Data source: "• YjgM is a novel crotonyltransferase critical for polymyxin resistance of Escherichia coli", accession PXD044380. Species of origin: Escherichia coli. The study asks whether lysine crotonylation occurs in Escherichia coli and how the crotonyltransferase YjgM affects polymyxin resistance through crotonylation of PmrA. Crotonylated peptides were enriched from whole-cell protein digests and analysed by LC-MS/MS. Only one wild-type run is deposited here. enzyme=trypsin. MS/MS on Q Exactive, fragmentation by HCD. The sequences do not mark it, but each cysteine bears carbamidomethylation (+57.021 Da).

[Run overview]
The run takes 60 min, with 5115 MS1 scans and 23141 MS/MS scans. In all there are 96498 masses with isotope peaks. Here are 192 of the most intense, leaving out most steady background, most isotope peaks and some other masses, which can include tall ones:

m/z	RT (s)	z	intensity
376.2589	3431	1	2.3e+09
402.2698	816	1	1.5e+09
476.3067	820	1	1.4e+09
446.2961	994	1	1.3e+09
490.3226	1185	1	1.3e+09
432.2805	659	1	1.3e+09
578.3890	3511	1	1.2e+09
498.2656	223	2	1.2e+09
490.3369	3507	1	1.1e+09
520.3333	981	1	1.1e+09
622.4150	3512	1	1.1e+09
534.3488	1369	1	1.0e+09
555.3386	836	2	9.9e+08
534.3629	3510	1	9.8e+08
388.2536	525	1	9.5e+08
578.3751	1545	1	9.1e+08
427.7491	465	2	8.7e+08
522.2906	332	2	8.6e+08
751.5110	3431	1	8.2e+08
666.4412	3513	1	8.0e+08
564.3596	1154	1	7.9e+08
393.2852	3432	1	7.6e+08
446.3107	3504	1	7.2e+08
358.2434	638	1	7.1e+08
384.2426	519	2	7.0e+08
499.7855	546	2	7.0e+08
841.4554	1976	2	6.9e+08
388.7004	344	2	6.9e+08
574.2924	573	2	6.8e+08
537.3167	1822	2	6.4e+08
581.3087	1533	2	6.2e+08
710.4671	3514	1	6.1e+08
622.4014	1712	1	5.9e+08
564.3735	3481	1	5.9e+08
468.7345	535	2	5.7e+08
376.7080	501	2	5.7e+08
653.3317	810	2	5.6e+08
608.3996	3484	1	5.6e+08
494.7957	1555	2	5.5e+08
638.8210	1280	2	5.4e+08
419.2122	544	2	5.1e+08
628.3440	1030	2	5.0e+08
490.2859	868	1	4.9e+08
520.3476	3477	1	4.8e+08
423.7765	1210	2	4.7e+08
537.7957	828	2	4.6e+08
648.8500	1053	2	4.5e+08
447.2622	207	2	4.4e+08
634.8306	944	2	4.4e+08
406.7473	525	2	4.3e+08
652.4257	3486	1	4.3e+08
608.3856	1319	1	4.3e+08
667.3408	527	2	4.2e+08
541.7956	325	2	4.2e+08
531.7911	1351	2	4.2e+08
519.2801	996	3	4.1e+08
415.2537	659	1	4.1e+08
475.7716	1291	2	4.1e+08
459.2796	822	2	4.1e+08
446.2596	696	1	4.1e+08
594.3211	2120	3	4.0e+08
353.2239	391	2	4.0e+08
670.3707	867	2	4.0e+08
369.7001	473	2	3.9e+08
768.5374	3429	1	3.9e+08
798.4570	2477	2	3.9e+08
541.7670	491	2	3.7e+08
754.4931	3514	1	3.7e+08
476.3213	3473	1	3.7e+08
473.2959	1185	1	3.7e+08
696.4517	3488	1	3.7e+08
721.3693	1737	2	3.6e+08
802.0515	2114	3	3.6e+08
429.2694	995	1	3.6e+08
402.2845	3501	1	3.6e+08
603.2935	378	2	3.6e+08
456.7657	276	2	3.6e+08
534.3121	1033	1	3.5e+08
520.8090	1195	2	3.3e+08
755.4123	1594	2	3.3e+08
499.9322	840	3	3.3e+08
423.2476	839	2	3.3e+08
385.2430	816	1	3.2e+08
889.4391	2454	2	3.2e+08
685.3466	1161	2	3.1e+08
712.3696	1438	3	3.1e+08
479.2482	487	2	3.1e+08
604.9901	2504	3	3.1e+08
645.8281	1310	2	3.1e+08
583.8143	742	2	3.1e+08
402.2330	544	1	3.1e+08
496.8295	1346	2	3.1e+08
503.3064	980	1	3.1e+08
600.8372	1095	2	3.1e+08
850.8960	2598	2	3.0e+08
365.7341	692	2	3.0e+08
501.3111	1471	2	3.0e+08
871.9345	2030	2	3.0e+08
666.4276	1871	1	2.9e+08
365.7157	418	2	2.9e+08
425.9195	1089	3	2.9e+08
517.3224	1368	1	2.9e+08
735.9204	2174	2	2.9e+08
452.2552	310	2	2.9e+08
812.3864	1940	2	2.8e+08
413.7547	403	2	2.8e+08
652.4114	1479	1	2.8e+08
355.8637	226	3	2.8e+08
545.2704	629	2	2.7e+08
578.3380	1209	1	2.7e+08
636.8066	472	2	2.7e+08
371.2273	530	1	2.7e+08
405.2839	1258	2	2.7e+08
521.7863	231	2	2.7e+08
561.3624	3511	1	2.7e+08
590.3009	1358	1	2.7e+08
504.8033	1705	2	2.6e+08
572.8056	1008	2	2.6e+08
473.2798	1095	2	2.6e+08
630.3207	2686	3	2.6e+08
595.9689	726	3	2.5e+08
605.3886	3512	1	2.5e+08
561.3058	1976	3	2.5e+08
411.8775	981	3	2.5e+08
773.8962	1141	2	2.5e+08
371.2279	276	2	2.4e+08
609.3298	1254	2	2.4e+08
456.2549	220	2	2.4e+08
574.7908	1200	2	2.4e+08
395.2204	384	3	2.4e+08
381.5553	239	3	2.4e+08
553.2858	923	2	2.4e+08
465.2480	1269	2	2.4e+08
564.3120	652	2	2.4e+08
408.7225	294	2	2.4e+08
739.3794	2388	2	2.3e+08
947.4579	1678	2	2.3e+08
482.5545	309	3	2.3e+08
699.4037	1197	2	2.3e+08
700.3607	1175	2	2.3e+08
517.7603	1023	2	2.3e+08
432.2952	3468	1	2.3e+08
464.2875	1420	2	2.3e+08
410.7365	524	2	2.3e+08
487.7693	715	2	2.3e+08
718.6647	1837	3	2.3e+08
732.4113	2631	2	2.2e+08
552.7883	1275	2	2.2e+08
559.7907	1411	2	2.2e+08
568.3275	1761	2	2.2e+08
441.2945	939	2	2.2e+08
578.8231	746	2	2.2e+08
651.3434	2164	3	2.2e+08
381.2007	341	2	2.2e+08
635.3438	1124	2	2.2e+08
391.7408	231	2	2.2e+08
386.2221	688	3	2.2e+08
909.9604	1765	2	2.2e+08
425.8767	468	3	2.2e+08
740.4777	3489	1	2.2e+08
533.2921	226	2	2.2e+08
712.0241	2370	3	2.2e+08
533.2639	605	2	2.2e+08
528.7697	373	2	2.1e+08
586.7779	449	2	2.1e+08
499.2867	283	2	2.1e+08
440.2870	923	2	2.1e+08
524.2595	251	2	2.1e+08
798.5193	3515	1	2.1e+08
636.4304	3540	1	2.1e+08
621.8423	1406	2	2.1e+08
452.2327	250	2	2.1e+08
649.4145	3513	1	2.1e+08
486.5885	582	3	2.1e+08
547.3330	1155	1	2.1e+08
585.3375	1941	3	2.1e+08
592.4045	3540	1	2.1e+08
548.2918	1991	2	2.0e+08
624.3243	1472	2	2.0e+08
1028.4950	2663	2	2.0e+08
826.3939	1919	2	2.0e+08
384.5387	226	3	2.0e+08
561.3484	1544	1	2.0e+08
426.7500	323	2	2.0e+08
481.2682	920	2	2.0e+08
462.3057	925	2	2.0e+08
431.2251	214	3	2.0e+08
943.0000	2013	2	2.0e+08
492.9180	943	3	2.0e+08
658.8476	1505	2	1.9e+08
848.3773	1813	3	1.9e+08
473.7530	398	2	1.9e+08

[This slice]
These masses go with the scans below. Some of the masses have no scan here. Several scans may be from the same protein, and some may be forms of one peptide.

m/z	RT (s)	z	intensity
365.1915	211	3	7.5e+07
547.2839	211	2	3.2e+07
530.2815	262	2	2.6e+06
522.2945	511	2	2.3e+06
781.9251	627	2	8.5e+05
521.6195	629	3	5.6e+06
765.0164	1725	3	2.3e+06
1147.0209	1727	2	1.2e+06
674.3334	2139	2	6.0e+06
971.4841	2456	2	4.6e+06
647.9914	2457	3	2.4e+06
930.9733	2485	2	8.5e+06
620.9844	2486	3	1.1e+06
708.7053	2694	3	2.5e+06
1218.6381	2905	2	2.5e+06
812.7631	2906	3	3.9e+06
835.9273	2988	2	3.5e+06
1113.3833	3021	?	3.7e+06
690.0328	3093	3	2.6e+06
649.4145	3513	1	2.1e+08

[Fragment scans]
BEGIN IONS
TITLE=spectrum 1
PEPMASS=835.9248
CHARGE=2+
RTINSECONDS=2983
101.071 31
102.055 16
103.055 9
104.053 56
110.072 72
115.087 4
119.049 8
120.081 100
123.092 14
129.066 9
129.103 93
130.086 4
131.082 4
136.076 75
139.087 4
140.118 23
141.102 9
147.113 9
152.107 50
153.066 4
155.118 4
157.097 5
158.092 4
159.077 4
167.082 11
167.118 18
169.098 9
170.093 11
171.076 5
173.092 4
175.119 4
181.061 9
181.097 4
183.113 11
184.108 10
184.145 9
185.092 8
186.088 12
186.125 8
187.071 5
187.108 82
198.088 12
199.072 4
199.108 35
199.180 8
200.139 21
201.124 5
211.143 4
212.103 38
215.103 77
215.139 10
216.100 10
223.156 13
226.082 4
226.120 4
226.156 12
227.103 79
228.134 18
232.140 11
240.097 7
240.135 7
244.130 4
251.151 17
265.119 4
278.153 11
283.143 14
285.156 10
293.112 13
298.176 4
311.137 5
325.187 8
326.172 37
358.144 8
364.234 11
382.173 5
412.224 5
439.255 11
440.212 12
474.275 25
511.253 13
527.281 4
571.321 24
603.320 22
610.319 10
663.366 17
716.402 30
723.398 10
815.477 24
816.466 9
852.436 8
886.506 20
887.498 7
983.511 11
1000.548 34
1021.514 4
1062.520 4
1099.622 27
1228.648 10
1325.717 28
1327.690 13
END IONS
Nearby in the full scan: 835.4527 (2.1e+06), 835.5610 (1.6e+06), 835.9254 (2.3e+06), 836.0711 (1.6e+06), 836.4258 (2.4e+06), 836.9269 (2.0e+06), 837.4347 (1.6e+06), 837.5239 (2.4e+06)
Rank 1: DVMPEVNAVLEK(+68.03)MK (0.99)
Source protein: Glucose-6-phosphate isomerase (pgi, P0A6T2)
Identified fragments: 129.103 (y1-H2O) | 187.108 (a2) | 215.103 (b2) | 104.053 (imm M) | 326.172 (int(PEV)) | 1000.548 (y8) | 716.402 (y5) | 1325.717 (y11) | 1099.622 (y9) | 474.275 (y3) | 815.477 (y6) | 603.320 (y4) | 886.506 (y7) | 663.366 (y11^2+) | 102.055 (imm E) | 511.253 (int(PEVNA)) | 440.212 (int(PEVN)) | 439.255 (int(LEK(+68.03))) | 278.153 (y2) | 983.511 (y8-NH3) | 285.156 (int(VNA)) | 1228.648 (y10) | 610.319 (int(PEVNAV)) | 147.113 (y1) | 358.144 (int(MPE)) | 130.086 (y1-NH3)

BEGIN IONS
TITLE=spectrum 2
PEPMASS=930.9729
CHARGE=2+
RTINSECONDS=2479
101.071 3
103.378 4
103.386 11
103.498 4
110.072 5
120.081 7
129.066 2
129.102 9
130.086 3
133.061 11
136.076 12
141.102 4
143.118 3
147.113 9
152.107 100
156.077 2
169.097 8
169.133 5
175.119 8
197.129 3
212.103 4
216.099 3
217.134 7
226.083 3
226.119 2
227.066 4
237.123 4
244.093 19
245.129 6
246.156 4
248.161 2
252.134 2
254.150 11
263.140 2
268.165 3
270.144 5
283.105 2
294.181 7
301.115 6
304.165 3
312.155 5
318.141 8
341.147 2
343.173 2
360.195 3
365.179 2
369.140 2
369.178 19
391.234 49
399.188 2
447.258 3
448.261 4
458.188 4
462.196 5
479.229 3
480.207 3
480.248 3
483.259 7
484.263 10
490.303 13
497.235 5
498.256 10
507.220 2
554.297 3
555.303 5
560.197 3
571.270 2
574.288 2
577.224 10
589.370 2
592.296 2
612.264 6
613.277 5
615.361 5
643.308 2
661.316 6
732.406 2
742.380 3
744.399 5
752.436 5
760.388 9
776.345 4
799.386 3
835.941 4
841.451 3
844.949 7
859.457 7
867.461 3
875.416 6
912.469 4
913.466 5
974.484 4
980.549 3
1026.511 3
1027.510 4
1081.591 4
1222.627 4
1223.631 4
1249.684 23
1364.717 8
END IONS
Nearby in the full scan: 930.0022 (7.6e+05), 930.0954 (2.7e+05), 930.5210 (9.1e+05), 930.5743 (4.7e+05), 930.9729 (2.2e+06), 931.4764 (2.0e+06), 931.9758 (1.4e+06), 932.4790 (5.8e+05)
Rank 1: DQGK(+68.03)DPATLDYVVPFK (0.99)
Source protein: Glucose-6-phosphate isomerase (pgi, P0A6T2)
Identified fragments: 391.234 (y3) | 1249.684 (y11) | 369.178 (int(GK(+68.03)D)) | 244.093 (b2) | 490.303 (y4) | 136.076 (imm Y) | 498.256 (int(PATLD)) | 129.102 (y1-H2O) | 147.113 (y1) | 1364.717 (y12) | 294.181 (y2) | 120.081 (imm F) | 661.316 (int(PATLDY)) | 301.115 (b3) | 612.264 (b5) | 497.235 (b4) | 270.144 (int(PAT)) | 752.436 (y6) | 227.066 (b2-NH3) | 1081.591 (y9) | 101.071 (imm Q) | 867.461 (y7) | 480.248 (int(K(+68.03)DPA)) | 980.549 (y8) | 226.083 (b2-H2O) | 479.229 (b4-H2O) | 130.086 (y1-NH3) | 480.207 (b4-NH3) | 216.099 (a2) | 589.370 (y5) | 252.134 (int(PAT-H2O)) | 283.105 (b3-H2O)

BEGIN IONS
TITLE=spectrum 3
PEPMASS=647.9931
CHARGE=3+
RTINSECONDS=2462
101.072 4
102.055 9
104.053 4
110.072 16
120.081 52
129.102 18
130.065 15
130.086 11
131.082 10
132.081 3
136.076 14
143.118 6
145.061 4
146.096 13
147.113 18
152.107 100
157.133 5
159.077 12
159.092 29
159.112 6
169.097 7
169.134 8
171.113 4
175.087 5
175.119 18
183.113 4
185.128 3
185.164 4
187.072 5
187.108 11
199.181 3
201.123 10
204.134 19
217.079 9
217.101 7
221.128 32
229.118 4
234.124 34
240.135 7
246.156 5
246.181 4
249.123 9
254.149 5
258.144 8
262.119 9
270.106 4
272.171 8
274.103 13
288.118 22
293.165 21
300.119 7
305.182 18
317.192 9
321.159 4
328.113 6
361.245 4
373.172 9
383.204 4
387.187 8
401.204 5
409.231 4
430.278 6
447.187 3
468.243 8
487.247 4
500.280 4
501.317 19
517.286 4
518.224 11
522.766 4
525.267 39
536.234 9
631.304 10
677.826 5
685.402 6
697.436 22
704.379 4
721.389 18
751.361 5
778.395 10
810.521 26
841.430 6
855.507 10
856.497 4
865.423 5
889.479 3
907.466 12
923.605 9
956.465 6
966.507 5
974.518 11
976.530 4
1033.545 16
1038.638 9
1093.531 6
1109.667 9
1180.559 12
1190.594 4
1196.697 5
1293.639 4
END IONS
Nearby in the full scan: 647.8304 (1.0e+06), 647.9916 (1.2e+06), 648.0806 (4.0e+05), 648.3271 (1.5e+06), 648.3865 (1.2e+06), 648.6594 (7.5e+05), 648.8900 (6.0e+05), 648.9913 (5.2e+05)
Rank 1: TFSEAIISGEWK(+68.03)GYTGK (0.99)
Source protein: Glucose-6-phosphate isomerase (pgi, P0A6T2)
Identified fragments: 120.081 (imm F) | 525.267 (y5) | 221.128 (a2) | 159.092 (imm W) | 288.118 (int(SEA)) | 204.134 (y2) | 147.113 (y1) | 721.389 (y6) | 129.102 (y1-H2O) | 305.182 (y3) | 136.076 (imm Y) | 274.103 (int(SGE)) | 1180.559 (y10) | 907.466 (y7) | 518.224 (b5-H2O) | 130.086 (y1-NH3) | 187.108 (y2-NH3) | 631.304 (b6-H2O) | 536.234 (b5) | 102.055 (imm E) | 249.123 (b2) | 387.187 (int(ISGE)) | 258.144 (int(ISG)) | 468.243 (y4) | 240.135 (int(ISG-H2O)) | 1093.531 (y9) | 401.204 (int(SEAI)) | 270.106 (int(SEA-H2O)) | 1293.639 (y11) | 447.187 (b4-H2O)

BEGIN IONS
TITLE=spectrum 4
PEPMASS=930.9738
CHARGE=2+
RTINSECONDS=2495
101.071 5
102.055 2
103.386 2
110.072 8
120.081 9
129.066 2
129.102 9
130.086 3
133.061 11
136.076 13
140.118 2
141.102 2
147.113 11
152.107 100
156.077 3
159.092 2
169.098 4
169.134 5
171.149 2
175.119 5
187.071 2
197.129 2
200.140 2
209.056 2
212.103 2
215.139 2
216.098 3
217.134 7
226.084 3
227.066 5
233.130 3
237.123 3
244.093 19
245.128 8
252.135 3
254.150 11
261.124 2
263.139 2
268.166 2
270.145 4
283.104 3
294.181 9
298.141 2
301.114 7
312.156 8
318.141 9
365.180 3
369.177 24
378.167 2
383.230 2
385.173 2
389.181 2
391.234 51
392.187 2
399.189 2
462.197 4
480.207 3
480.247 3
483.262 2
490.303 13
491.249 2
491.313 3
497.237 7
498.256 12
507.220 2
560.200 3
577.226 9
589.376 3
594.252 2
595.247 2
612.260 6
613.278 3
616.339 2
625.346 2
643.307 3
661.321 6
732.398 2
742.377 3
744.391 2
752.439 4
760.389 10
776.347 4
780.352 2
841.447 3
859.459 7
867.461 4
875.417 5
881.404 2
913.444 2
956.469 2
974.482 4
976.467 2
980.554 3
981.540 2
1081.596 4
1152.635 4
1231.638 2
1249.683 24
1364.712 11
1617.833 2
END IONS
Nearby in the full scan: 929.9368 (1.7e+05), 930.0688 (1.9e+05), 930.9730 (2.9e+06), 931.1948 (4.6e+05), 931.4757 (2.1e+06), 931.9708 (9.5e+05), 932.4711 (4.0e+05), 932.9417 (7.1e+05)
The same precursor as scan 2 and at about the same time. Shared peaks include that scan's y4, y5, y6, y7, y8, y9, y11 and y12.
Rank 1: DQGK(+68.03)DPATLDYVVPFK (0.99)
Source protein: Glucose-6-phosphate isomerase (pgi, P0A6T2)
Identified fragments: 391.234 (y3) | 1249.683 (y11) | 369.177 (int(GK(+68.03)D)) | 244.093 (b2) | 490.303 (y4) | 136.076 (imm Y) | 498.256 (int(PATLD)) | 1364.712 (y12) | 147.113 (y1) | 129.102 (y1-H2O) | 294.181 (y2) | 120.081 (imm F) | 301.114 (b3) | 497.237 (b4) | 661.321 (int(PATLDY)) | 612.260 (b5) | 227.066 (b2-NH3) | 101.071 (imm Q) | 752.439 (y6) | 867.461 (y7) | 270.145 (int(PAT)) | 1081.596 (y9) | 1152.635 (y10) | 130.086 (y1-NH3) | 283.104 (b3-H2O) | 480.247 (int(K(+68.03)DPA)) | 480.207 (b4-NH3) | 980.554 (y8) | 216.098 (a2) | 226.084 (b2-H2O) | 589.376 (y5) | 252.135 (int(PAT-H2O)) | 378.167 (int(DYV)) | 383.230 (int(PATL)) | 616.339 (y11-H2O^2+) | 385.173 (int(DPAT)) | 594.252 (b5-H2O) | 625.346 (y11^2+) | 976.467 (b9-H2O) | 491.249 (int(LDYV)) | 780.352 (b7) | 881.404 (b8)

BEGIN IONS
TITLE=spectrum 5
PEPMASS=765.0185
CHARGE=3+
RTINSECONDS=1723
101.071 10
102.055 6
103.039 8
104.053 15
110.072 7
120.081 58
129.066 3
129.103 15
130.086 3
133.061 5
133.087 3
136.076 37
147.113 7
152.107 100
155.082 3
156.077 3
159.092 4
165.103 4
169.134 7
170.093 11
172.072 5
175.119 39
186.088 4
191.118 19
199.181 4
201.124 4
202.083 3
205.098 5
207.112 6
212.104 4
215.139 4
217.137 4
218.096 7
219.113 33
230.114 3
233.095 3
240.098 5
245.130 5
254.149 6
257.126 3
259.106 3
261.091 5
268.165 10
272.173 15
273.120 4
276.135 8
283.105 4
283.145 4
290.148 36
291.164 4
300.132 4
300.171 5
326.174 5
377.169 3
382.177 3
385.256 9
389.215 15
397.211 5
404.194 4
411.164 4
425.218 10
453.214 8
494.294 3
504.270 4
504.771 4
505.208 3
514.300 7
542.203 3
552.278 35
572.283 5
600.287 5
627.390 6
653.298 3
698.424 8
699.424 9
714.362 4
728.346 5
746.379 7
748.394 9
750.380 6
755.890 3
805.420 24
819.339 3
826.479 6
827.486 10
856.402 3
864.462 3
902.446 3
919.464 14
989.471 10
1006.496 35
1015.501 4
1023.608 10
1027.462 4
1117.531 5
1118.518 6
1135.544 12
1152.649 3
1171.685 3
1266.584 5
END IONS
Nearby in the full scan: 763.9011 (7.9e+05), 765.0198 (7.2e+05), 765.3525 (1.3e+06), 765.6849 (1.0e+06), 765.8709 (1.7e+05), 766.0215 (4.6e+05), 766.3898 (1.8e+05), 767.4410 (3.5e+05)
Rank 1: FAAYFQQGNMESNGK(+68.03)YVDR (0.99)
Source protein: Glucose-6-phosphate isomerase (pgi, P0A6T2)
Identified fragments: 120.081 (imm F) | 175.119 (y1) | 136.076 (imm Y) | 290.148 (b3) | 552.278 (y4) | 1006.496 (y8) | 219.113 (b2) | 805.420 (y6) | 191.118 (a2) | 104.053 (imm M) | 389.215 (y3) | 919.464 (y7) | 1135.544 (y9) | 989.471 (y8-NH3) | 101.071 (imm Q) | 425.218 (a4) | 748.394 (y5) | 276.135 (int(FQ)) | 453.214 (b4) | 102.055 (imm E) | 1118.518 (y9-NH3) | 254.149 (int(GK(+68.03))) | 600.287 (b5) | 1117.531 (y9-H2O) | 172.072 (int(GN)) | 728.346 (b6) | 1266.584 (y10) | 261.091 (int(ME)) | 572.283 (a5) | 186.088 (int(QG)) | 300.132 (int(QGN)) | 1027.462 (b9) | 404.194 (int(FQQ)) | 273.120 (y2-NH3) | 202.083 (int(SN)) | 257.126 (int(QQ)) | 233.095 (int(ME-CO)) | 856.402 (b7) | 902.446 (y7-NH3) | 382.177 (int(AYF)) | 259.106 (int(SNG))

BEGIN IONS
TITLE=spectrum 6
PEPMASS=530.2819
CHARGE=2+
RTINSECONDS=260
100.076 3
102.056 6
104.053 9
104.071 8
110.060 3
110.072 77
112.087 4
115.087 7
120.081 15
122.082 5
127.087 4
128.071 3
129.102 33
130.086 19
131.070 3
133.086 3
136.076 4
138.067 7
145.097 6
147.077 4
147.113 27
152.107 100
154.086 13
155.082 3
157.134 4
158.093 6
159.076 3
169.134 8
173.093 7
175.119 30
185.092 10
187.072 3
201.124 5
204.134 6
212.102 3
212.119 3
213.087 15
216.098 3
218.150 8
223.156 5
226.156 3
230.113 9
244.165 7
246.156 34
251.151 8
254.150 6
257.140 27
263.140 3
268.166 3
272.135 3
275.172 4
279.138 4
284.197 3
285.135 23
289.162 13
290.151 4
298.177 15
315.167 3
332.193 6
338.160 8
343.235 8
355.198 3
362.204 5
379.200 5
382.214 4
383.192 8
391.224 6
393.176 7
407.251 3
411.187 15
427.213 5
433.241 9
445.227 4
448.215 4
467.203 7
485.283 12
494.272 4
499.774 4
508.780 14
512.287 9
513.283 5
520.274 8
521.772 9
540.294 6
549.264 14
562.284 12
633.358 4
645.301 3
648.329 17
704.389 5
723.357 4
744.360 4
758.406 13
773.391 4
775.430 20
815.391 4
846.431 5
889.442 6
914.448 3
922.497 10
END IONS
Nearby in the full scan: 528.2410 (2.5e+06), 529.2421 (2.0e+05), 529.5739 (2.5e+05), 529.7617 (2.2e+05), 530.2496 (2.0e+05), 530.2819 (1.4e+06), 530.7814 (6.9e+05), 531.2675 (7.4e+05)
Rank 1: HFAALSTNAK (0.99)
Source protein: Glucose-6-phosphate isomerase (pgi, P0A6T2)
Identified fragments: 110.072 (imm H) | 129.102 (y1-H2O) | 147.113 (y1) | 257.140 (a2) | 285.135 (b2) | 775.430 (y8) | 130.086 (y1-NH3) | 120.081 (imm F) | 758.406 (y8-NH3) | 922.497 (y9) | 521.772 (precursor-NH3^2+) | 433.241 (y4) | 338.160 (b3-H2O) | 218.150 (y2) | 520.274 (y5) | 332.193 (y3) | 540.294 (b5) | 427.213 (b4) | 201.124 (y2-NH3) | 704.389 (y7) | 633.358 (y6) | 290.151 (int(FAA)) | 315.167 (y3-NH3)

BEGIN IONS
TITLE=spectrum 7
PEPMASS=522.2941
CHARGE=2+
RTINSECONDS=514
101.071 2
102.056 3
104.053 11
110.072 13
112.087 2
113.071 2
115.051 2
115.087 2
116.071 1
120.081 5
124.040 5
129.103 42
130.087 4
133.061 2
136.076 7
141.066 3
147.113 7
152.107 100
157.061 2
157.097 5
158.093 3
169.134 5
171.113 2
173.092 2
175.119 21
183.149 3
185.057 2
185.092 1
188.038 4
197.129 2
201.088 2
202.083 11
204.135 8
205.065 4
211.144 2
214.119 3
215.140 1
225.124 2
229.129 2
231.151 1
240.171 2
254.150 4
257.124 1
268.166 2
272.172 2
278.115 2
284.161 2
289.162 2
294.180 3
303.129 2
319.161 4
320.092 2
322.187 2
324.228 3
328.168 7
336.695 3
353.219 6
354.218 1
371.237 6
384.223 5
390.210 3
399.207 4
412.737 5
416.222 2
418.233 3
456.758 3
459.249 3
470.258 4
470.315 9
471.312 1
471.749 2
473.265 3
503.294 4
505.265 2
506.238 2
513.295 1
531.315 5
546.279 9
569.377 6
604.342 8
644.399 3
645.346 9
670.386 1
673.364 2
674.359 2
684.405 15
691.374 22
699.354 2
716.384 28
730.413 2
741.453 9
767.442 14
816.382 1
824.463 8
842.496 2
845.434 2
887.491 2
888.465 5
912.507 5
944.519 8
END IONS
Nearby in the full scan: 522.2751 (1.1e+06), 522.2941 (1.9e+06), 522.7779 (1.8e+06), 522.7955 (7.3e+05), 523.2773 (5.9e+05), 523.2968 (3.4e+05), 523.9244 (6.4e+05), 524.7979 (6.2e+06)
Rank 1: SNTPILVDGK (0.90)
Source protein: Glucose-6-phosphate isomerase (pgi, P0A6T2)
Identified fragments: 129.103 (y1-H2O) | 202.083 (b2) | 741.453 (y7) | 204.135 (y2) | 147.113 (y1) | 531.315 (y5) | 130.087 (y1-NH3) | 319.161 (y3) | 470.258 (y9-NH3^2+) | 418.233 (y4) | 644.399 (y6) | 303.129 (b3) | 185.057 (b2-NH3) | 842.496 (y8)

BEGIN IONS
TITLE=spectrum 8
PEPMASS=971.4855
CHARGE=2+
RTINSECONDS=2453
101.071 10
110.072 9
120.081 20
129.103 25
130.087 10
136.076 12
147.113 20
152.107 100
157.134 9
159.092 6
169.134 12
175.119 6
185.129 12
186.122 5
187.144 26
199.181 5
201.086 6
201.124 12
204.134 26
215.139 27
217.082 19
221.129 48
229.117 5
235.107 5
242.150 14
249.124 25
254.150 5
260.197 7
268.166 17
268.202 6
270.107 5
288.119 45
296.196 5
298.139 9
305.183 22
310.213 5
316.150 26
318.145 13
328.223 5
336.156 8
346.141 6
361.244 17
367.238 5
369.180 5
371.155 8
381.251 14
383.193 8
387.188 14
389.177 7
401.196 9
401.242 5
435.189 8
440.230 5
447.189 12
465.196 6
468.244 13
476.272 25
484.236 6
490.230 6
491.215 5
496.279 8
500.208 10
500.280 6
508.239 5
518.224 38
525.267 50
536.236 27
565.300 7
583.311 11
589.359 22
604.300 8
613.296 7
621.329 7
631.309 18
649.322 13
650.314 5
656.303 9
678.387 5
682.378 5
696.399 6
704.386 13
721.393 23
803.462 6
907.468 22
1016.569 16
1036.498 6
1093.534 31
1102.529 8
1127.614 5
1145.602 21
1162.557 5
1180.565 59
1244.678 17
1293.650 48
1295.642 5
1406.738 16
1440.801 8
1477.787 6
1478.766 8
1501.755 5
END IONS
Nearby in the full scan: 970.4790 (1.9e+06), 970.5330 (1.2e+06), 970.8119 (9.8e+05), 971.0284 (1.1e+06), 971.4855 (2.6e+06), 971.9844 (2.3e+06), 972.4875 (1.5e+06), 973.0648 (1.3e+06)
The same neutral mass as scan 3, at another charge and at about the same time. Shared peaks include scan 3's y3, y4, y5, y6, y7, y9, y10 and y11.
Rank 1: TFSEAIISGEWK(+68.03)GYTGK (0.99)
Source protein: Glucose-6-phosphate isomerase (pgi, P0A6T2)
Identified fragments: 1180.565 (y10) | 525.267 (y5) | 1293.650 (y11) | 221.129 (a2) | 288.119 (int(SEA)) | 518.224 (b5-H2O) | 1093.534 (y9) | 536.236 (b5) | 204.134 (y2) | 249.124 (b2) | 129.103 (y1-H2O) | 721.393 (y6) | 305.183 (y3) | 907.468 (y7) | 147.113 (y1) | 120.081 (imm F) | 217.082 (int(SE)) | 631.309 (b6-H2O) | 1406.738 (y12) | 387.188 (int(ISGE)) | 468.244 (y4) | 318.145 (b3-H2O) | 649.322 (b6) | 185.129 (int(AI)) | 447.189 (b4-H2O) | 201.124 (int(IS)) | 136.076 (imm Y) | 130.087 (y1-NH3) | 157.134 (int(AI-CO)) | 435.189 (int(FSEA)) | 336.156 (b3) | 621.329 (a6) | 465.196 (b4) | 159.092 (imm W) | 201.086 (int(EA)) | 508.239 (y5-NH3) | 186.122 (y2-H2O) | 270.107 (int(SEA-H2O)) | 235.107 (int(FS)) | 254.150 (int(K(+68.03)G)) | 1162.557 (y10-H2O) | 440.230 (int(WK(+68.03)G))

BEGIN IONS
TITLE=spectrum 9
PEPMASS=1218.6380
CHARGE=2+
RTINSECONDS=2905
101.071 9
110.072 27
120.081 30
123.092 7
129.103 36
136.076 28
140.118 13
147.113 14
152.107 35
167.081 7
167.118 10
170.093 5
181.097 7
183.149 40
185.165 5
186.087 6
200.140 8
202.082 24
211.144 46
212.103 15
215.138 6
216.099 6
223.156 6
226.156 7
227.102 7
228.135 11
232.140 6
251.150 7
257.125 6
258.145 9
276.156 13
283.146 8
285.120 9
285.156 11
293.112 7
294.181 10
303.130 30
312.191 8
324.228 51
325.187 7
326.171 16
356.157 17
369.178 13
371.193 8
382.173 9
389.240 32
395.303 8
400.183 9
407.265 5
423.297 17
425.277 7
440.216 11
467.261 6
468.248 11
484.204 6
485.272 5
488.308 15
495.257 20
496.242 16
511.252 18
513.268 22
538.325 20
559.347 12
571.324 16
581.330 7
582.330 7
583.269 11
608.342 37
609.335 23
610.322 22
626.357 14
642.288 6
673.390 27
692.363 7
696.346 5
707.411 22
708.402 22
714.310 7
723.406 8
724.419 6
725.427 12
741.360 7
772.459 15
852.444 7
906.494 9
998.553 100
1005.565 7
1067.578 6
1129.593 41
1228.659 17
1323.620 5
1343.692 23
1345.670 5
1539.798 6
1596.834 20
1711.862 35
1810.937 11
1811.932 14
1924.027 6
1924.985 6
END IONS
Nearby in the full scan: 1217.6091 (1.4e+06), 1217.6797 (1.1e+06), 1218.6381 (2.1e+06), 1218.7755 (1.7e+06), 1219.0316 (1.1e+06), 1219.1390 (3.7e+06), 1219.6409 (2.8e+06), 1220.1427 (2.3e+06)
Against scan 7, this peptide measures about 1392.69 Da heavier. Recurring here: that scan's b2, b3 and y1. Shifted by that mass: scan 7's y2 to 1596.834 (y14 here), y3 to 1711.862 (y15 here), y4 to 1810.937 (y16 here), y5 to 1924.027 (y17 here).
Rank 1: SNTPILVDGK(+68.03)DVMPEVNAVLEK (0.99)
Source protein: Glucose-6-phosphate isomerase (pgi, P0A6T2)
Identified fragments: 998.553 (y9) | 324.228 (int(PIL)) | 211.144 (int(PI)) | 1129.593 (y10) | 183.149 (int(PI-CO)) | 608.342 (b6-H2O) | 129.103 (y1-H2O) | 1711.862 (y15) | 389.240 (y3) | 303.130 (b3) | 673.390 (y6) | 202.082 (b2) | 1343.692 (y12) | 610.322 (int(PEVNAV)) | 707.411 (b7-H2O) | 513.268 (b5) | 1596.834 (y14) | 495.257 (b5-H2O) | 538.325 (int(PILVD)) | 511.252 (int(PEVNA)) | 423.297 (int(PILV)) | 1228.659 (y11) | 326.171 (int(PEV)) | 496.242 (b5-NH3) | 488.308 (y4) | 772.459 (y7) | 147.113 (y1) | 1811.932 (y16 isotope) | 626.357 (b6) | 369.178 (int(DGK(+68.03))) | 276.156 (y2) | 559.347 (y5) | 725.427 (b7) | 1810.937 (y16) | 285.156 (int(VNA)) | 440.216 (int(PEVN)) | 468.248 (int(VDGK(+68.03))) | 294.181 (int(TPI-H2O)) | 258.145 (y2-H2O) | 382.173 (b4-H2O) | 285.120 (b3-H2O) | 400.183 (b4) | 312.191 (int(TPI)) | 425.277 (int(TPIL)) | 227.102 (int(PE)) | 186.087 (int(NA)) | 484.204 (int(DGK(+68.03)D)) | 216.099 (int(NT)) | 1924.027 (y17) | 1067.578 (y19^2+) | 1539.798 (y13) | 485.272 (a5)

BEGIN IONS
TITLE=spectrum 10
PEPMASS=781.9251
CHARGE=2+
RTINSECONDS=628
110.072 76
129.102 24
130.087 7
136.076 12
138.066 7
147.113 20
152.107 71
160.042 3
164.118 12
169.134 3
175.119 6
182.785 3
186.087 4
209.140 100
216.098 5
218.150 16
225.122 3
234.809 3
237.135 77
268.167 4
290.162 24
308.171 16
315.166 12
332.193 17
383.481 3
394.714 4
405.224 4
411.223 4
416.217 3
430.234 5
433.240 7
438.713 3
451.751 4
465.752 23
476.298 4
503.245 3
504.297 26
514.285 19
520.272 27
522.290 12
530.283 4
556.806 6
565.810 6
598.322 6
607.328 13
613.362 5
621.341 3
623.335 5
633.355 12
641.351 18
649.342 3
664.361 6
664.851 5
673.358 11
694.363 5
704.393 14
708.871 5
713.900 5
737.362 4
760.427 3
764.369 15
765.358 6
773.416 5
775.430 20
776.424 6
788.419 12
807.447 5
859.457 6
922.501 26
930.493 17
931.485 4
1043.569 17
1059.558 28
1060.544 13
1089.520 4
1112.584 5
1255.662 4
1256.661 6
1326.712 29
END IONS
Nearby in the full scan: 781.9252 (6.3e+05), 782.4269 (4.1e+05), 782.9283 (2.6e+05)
Relative to scan 6, the neutral mass is about 503.29 Da heavier. Recurring here: scan 6's y2, y3, y4, y5, y6, y7, y8 and y9. Shifted by that mass: that scan's b2 to 788.419 (b6 here), b4 to 930.493 (b8 here), b5 to 1043.569 (b9 here).
Rank 1: HVAK(+68.03)HFAALSTNAK (0.99)
Source protein: Glucose-6-phosphate isomerase (pgi, P0A6T2)
Identified fragments: 209.140 (a2) | 237.135 (b2) | 110.072 (imm H) | 1326.712 (y12) | 1059.558 (y10) | 520.272 (y5) | 504.297 (b4) | 922.501 (y9) | 129.102 (y1-H2O) | 290.162 (b3-H2O) | 465.752 (b8^2+) | 147.113 (y1) | 775.430 (y8) | 641.351 (b5) | 930.493 (b8) | 1043.569 (b9) | 332.193 (y3) | 308.171 (b3) | 218.150 (y2) | 704.393 (y7) | 607.328 (b11-H2O^2+) | 633.355 (y6) | 315.166 (y3-NH3) | 788.419 (b6) | 522.290 (b9^2+) | 673.358 (b12^2+) | 130.087 (y1-NH3) | 433.240 (y4) | 859.457 (b7) | 565.810 (b10^2+) | 556.806 (b10-H2O^2+) | 623.335 (b5-H2O) | 430.234 (b7^2+) | 708.871 (b13^2+) | 773.416 (precursor-NH3^2+) | 216.098 (int(TN)) | 186.087 (int(NA)) | 530.283 (y10^2+) | 476.298 (a4) | 268.167 (int(AK(+68.03))) | 405.224 (int(AK(+68.03)H)) | 760.427 (a6) | 416.217 (y4-NH3) | 503.245 (y5-NH3)

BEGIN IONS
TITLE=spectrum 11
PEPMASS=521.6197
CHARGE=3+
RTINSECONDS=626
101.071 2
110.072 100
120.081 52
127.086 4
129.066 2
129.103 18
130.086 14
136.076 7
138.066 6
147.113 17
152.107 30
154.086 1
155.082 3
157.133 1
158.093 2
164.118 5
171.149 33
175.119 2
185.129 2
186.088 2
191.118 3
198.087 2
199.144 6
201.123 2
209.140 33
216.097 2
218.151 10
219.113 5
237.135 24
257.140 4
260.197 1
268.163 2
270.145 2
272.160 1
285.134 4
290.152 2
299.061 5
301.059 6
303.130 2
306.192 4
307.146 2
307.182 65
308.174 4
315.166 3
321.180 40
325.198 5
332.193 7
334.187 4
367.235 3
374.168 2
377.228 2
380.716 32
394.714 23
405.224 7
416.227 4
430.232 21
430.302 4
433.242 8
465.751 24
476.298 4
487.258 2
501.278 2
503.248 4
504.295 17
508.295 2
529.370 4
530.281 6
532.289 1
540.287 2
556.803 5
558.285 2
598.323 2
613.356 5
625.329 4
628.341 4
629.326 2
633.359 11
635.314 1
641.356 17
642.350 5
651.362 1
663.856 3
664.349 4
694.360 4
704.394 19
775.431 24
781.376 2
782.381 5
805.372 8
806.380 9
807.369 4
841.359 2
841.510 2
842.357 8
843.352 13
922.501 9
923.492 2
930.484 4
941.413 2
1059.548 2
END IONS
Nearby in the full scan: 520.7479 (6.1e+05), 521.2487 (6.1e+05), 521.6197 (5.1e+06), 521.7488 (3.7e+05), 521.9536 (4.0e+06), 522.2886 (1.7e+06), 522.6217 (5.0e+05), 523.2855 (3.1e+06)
The same neutral mass as scan 10, in a different charge state and at about the same time. The peaks in common include scan 10's y3, y4, y6, y7, y8, y9, y10 and y10^2+.
Rank 1: HVAK(+68.03)HFAALSTNAK (0.99)
Source protein: Glucose-6-phosphate isomerase (pgi, P0A6T2)
Identified fragments: 110.072 (imm H) | 120.081 (imm F) | 321.180 (b5^2+) | 209.140 (a2) | 465.751 (b8^2+) | 775.431 (y8) | 237.135 (b2) | 394.714 (b6^2+) | 430.232 (b7^2+) | 704.394 (y7) | 129.103 (y1-H2O) | 147.113 (y1) | 641.356 (b5) | 504.295 (b4) | 130.086 (y1-NH3) | 633.359 (y6) | 218.151 (y2) | 922.501 (y9) | 433.242 (y4) | 332.193 (y3) | 405.224 (int(AK(+68.03)H)) | 530.281 (y10^2+) | 556.803 (b10-H2O^2+) | 613.356 (a5) | 219.113 (int(FA)) | 334.187 (int(K(+68.03)H)) | 628.341 (y11^2+) | 308.174 (b3) | 285.134 (int(HF)) | 930.484 (b8) | 306.192 (int(K(+68.03)H-CO)) | 664.349 (b12-H2O^2+) | 257.140 (int(HF-CO)) | 476.298 (a4) | 503.248 (y5-NH3) | 191.118 (int(FA-CO)) | 663.856 (y12^2+) | 367.235 (int(VAK(+68.03))) | 315.166 (y3-NH3) | 290.152 (int(FAA)) | 268.163 (int(AK(+68.03))) | 216.097 (int(TN)) | 1059.548 (y10) | 186.088 (int(NA)) | 201.123 (y2-NH3) | 374.168 (int(STNA)) | 198.087 (int(TN-H2O)) | 185.129 (int(AL)) | 158.093 (int(NA-CO)) | 303.130 (int(STN)) | 157.133 (int(AL-CO)) | 272.160 (int(ALS))

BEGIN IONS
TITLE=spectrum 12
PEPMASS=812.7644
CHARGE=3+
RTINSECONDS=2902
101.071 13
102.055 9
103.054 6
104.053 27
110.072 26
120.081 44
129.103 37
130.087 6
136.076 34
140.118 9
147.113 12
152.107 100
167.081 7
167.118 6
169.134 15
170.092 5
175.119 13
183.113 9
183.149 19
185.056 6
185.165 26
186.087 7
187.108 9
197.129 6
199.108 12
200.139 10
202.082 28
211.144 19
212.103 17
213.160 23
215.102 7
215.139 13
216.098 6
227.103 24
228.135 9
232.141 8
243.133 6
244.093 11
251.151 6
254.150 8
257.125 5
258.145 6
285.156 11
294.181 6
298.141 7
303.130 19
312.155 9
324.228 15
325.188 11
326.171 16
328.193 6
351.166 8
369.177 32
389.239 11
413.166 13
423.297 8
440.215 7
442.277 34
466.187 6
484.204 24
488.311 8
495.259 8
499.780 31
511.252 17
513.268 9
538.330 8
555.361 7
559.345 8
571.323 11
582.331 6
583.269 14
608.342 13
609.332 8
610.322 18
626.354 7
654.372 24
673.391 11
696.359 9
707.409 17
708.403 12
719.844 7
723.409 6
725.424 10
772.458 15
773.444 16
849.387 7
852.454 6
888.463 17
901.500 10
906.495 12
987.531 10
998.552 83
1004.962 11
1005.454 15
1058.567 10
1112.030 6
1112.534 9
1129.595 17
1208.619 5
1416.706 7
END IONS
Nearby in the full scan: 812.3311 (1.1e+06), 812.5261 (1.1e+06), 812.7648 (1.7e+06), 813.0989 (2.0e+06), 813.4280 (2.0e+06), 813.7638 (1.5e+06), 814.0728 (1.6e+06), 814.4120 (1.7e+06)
Same neutral mass as scan 9, in a different charge state and at about the same time. Shared peaks include scan 9's y1, y3, y4, y5, y6, y7, y9 and y10.
Rank 1: SNTPILVDGK(+68.03)DVMPEVNAVLEK (0.99)
Source protein: Glucose-6-phosphate isomerase (pgi, P0A6T2)
Identified fragments: 998.552 (y9) | 129.103 (y1-H2O) | 369.177 (int(DGK(+68.03))) | 499.780 (y9^2+) | 202.082 (b2) | 104.053 (imm M) | 484.204 (int(DGK(+68.03)D)) | 303.130 (b3) | 610.322 (int(PEVNAV)) | 511.252 (int(PEVNA)) | 707.409 (b7-H2O) | 1129.595 (y10) | 326.171 (int(PEV)) | 772.458 (y7) | 324.228 (int(PIL)) | 608.342 (b6-H2O) | 147.113 (y1) | 673.391 (y6) | 389.239 (y3) | 285.156 (int(VNA)) | 1058.567 (y19-H2O^2+) | 901.500 (y8) | 725.424 (b7) | 513.268 (b5) | 102.055 (imm E) | 423.297 (int(PILV)) | 495.259 (b5-H2O) | 488.311 (y4) | 559.345 (y5) | 440.215 (int(PEVN)) | 626.354 (b6) | 328.193 (y6-H2O^2+) | 130.087 (y1-NH3) | 185.056 (b2-NH3) | 258.145 (y2-H2O) | 1208.619 (b11)

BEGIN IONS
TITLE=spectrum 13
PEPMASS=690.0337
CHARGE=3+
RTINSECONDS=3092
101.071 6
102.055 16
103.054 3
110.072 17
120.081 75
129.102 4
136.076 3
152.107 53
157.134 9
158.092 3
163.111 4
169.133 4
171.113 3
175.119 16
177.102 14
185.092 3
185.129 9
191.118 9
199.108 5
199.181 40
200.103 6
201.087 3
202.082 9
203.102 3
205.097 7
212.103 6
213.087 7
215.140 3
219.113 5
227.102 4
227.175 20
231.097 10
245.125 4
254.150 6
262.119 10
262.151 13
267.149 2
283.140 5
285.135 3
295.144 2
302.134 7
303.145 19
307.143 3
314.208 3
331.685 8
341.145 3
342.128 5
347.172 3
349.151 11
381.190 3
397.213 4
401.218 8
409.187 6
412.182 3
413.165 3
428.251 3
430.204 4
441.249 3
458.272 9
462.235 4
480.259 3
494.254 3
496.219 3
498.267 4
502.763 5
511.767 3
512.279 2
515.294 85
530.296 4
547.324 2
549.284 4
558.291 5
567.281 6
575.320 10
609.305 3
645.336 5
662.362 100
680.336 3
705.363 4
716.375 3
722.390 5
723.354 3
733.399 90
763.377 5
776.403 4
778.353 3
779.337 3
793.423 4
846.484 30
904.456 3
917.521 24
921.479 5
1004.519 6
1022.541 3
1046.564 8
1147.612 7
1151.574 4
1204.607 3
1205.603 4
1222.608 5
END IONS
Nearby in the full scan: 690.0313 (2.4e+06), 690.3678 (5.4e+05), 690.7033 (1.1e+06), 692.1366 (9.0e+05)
Rank 1: LLSNFFAQTEALAFGK(+68.03)SR (0.99)
Source protein: Glucose-6-phosphate isomerase (pgi, P0A6T2)
Identified fragments: 662.362 (y5) | 733.399 (y6) | 515.294 (y4) | 120.081 (imm F) | 199.181 (a2) | 846.484 (y7) | 917.521 (y8) | 227.175 (b2) | 102.055 (imm E) | 175.119 (y1) | 177.102 (int(FG-CO)) | 262.151 (y2) | 349.151 (int(SNF)) | 231.097 (int(TE)) | 575.320 (b5) | 262.119 (int(NF)) | 202.082 (int(SN)) | 157.134 (int(AL-CO)) | 191.118 (int(FA-CO)) | 458.272 (y3) | 185.129 (int(AL)) | 1046.564 (y9) | 331.685 (y5^2+) | 401.218 (int(FGK(+68.03))) | 205.097 (int(FG)) | 1147.612 (y10) | 302.134 (int(TEA)) | 213.087 (int(TE-H2O)) | 254.150 (int(GK(+68.03))) | 101.071 (imm Q) | 409.187 (int(NFF)) | 200.103 (int(AQ)) | 1004.519 (b9-H2O) | 558.291 (b5-NH3) | 645.336 (y5-NH3) | 921.479 (b8) | 1222.608 (b11) | 219.113 (int(FA)) | 722.390 (b6) | 498.267 (y4-NH3) | 462.235 (int(LSNF)) | 793.423 (b7) | 705.363 (b6-NH3) | 1151.574 (b10) | 1205.603 (b11-H2O isotope) | 776.403 (b7-NH3) | 245.125 (y2-NH3) | 203.102 (int(TE-CO)) | 201.087 (int(EA)) | 904.456 (b8-NH3) | 1204.607 (b11-H2O) | 314.208 (b3) | 496.219 (int(SNFF)) | 428.251 (b4) | 441.249 (y3-NH3) | 158.092 (y1-NH3) | 347.172 (int(FAQ)) | 716.375 (y6-NH3) | 547.324 (a5) | 267.149 (int(FF-CO)) | 295.144 (int(FF))

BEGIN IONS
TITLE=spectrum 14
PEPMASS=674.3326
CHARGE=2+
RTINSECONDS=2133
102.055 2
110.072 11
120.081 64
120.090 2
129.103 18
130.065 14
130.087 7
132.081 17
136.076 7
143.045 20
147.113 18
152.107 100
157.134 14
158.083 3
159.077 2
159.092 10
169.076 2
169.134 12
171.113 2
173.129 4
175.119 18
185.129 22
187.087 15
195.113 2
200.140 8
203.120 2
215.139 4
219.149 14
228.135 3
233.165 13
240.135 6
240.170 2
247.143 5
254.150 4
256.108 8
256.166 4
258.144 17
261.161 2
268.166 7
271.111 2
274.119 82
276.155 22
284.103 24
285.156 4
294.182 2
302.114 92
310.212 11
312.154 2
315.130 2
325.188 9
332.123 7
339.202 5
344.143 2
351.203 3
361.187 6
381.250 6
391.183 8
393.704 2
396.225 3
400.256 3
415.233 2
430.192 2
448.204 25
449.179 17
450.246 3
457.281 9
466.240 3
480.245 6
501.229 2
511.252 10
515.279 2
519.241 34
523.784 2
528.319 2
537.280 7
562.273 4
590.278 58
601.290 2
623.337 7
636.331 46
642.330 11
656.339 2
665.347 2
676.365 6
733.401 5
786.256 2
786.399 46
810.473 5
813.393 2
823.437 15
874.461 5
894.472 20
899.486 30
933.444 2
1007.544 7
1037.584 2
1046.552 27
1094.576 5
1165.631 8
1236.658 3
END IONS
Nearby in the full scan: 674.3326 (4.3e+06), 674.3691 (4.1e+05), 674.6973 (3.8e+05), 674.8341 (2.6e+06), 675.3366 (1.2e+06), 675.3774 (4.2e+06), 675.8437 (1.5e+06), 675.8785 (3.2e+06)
Rank 1: DWFLK(+68.03)AAGDEK (0.99)
Source protein: Glucose-6-phosphate isomerase (pgi, P0A6T2)
Identified fragments: 302.114 (b2) | 274.119 (a2) | 120.081 (imm F) | 590.278 (y6) | 786.399 (y7) | 519.241 (y5) | 899.486 (y8) | 1046.552 (y9) | 448.204 (y4) | 284.103 (b2-H2O) | 276.155 (y2) | 129.103 (y1-H2O) | 147.113 (y1) | 258.144 (y2-H2O) | 449.179 (b3) | 233.165 (int(FL-CO)) | 310.212 (int(LK(+68.03))) | 159.092 (imm W) | 457.281 (int(FLK(+68.03))) | 391.183 (y3) | 268.166 (int(K(+68.03)A)) | 130.087 (y1-NH3) | 381.250 (int(LK(+68.03)A)) | 339.202 (int(K(+68.03)AA)) | 450.246 (y8^2+) | 396.225 (int(K(+68.03)AAG)) | 102.055 (imm E) | 315.130 (int(AAGD)) | 261.161 (int(FL)) | 430.192 (y4-H2O) | 393.704 (y7^2+) | 240.170 (int(K(+68.03)A-CO)) | 528.319 (int(FLK(+68.03)A)) | 501.229 (y5-H2O) | 523.784 (y9^2+)

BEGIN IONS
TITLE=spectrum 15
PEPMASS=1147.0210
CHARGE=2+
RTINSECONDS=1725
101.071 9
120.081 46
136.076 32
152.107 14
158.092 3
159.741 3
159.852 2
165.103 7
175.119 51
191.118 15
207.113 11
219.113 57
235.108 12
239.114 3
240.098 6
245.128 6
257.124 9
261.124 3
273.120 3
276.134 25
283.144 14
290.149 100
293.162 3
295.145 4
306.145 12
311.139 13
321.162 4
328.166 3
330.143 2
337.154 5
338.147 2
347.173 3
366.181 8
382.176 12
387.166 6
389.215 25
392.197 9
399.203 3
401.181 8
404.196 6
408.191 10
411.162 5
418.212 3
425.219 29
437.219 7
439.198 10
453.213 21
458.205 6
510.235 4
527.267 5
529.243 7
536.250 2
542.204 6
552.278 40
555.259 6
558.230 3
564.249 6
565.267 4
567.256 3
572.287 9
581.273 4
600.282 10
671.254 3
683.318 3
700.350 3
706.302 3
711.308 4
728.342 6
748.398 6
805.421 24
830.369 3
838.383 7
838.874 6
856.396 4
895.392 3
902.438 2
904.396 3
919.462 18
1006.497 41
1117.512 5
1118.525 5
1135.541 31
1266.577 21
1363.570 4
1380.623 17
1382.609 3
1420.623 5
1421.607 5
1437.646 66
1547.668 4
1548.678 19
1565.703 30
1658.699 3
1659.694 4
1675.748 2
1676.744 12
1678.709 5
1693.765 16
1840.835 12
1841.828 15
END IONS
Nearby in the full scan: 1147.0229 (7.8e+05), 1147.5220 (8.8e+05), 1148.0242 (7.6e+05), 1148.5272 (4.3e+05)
Same neutral mass as scan 5, in a different charge state and at about the same time. Recurring here: scan 5's y3, y4, y5, y6, y7, y8, y9 and y10.
Rank 1: FAAYFQQGNMESNGK(+68.03)YVDR (0.99)
Source protein: Glucose-6-phosphate isomerase (pgi, P0A6T2)
Identified fragments: 290.149 (b3) | 1437.646 (y12) | 219.113 (b2) | 175.119 (y1) | 120.081 (imm F) | 1006.497 (y8) | 552.278 (y4) | 136.076 (imm Y) | 1135.541 (y9) | 1565.703 (y13) | 425.219 (a4) | 276.134 (int(FQ)) | 389.215 (y3) | 805.421 (y6) | 1266.577 (y10) | 453.213 (b4) | 1548.678 (y13-NH3) | 919.462 (y7) | 1380.623 (y11) | 1693.765 (y14) | 1841.828 (y15 isotope) | 191.118 (a2) | 283.144 (int(YF-CO)) | 311.139 (int(YF)) | 382.176 (int(AYF)) | 1840.835 (y15) | 1676.744 (y14-NH3) | 235.108 (int(AY)) | 306.145 (int(AAY)) | 207.113 (int(AY-CO)) | 600.282 (b5) | 439.198 (int(YFQ)) | 257.124 (int(QQ)) | 101.071 (imm Q) | 572.287 (a5) | 838.383 (b7-H2O) | 404.196 (int(FQQ)) | 748.398 (y5) | 838.874 (y14-NH3^2+) | 728.342 (b6) | 1420.623 (y12-NH3) | 510.235 (int(AYFQ)) | 856.396 (b7) | 711.308 (b6-NH3) | 273.120 (y2-NH3) | 567.256 (int(YFQQ)) | 158.092 (y1-NH3) | 700.350 (a6) | 1675.748 (y14-H2O) | 902.438 (y7-NH3)

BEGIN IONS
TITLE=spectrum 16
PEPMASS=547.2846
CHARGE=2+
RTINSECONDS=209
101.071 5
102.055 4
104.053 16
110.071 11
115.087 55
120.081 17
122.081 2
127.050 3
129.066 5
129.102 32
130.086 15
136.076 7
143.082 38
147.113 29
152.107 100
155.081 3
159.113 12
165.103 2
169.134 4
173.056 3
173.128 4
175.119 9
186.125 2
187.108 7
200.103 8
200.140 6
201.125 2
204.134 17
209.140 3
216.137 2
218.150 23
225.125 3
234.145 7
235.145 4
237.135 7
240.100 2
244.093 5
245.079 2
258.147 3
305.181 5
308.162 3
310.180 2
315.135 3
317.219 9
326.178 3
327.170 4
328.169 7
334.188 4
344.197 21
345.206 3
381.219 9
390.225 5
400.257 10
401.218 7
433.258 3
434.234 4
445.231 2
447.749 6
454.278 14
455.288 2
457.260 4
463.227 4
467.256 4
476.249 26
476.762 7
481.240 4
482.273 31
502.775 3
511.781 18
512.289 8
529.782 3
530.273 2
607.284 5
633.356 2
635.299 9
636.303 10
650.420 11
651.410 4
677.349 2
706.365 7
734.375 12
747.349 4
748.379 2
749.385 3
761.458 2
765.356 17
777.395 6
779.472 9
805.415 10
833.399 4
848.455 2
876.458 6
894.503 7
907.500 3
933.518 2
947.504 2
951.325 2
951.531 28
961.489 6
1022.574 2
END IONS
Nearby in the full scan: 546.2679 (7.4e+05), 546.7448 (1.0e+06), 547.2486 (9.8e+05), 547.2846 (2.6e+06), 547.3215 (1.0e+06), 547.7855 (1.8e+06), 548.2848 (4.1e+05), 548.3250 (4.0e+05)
Rank 1: AAGDEK(+68.03)HVAK (0.90)
Source protein: Glucose-6-phosphate isomerase (pgi, P0A6T2)
Identified fragments: 115.087 (a2) | 143.082 (b2) | 129.102 (y1-H2O) | 147.113 (y1) | 476.249 (y8^2+) | 218.150 (y2) | 130.086 (y1-NH3) | 454.278 (y4) | 110.071 (imm H) | 317.219 (y3) | 381.219 (y6-H2O^2+) | 200.103 (b3) | 200.140 (y2-H2O) | 876.458 (y7-H2O) | 244.093 (int(AGD)) | 390.225 (y6^2+) | 463.227 (int(EK(+68.03)H)) | 102.055 (imm E) | 433.258 (int(K(+68.03)HV)) | 201.125 (y2-NH3)

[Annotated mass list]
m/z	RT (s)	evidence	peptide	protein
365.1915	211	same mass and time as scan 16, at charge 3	AAGDEK(+68.03)HVAK	pgi
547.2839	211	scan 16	AAGDEK(+68.03)HVAK	pgi
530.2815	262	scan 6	HFAALSTNAK	pgi
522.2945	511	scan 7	SNTPILVDGK	pgi
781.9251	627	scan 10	HVAK(+68.03)HFAALSTNAK	pgi
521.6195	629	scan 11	HVAK(+68.03)HFAALSTNAK	pgi
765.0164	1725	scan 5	FAAYFQQGNMESNGK(+68.03)YVDR	pgi
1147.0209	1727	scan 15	FAAYFQQGNMESNGK(+68.03)YVDR	pgi
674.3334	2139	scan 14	DWFLK(+68.03)AAGDEK	pgi
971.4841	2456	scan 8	TFSEAIISGEWK(+68.03)GYTGK	pgi
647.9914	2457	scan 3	TFSEAIISGEWK(+68.03)GYTGK	pgi
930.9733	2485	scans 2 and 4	DQGK(+68.03)DPATLDYVVPFK	pgi
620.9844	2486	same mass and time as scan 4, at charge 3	DQGK(+68.03)DPATLDYVVPFK	pgi
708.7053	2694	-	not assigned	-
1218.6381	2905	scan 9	SNTPILVDGK(+68.03)DVMPEVNAVLEK	pgi
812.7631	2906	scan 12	SNTPILVDGK(+68.03)DVMPEVNAVLEK	pgi
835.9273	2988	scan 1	DVMPEVNAVLEK(+68.03)MK	pgi
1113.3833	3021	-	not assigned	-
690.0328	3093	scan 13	LLSNFFAQTEALAFGK(+68.03)SR	pgi
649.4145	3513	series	probably a PEG-type polymer or detergent, one of a series with steps of C2H4O	-

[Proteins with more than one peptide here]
- Scans 1, 2, 3, 4, 5, 6, 7, 8, 9, 10, 11, 12, 13, 14, 15 and 16: 11 peptides of Glucose-6-phosphate isomerase (pgi, P0A6T2). These scans cover residues 105-145, 224-248, 345-363, 420-437 and 446-461 of its 549 residues.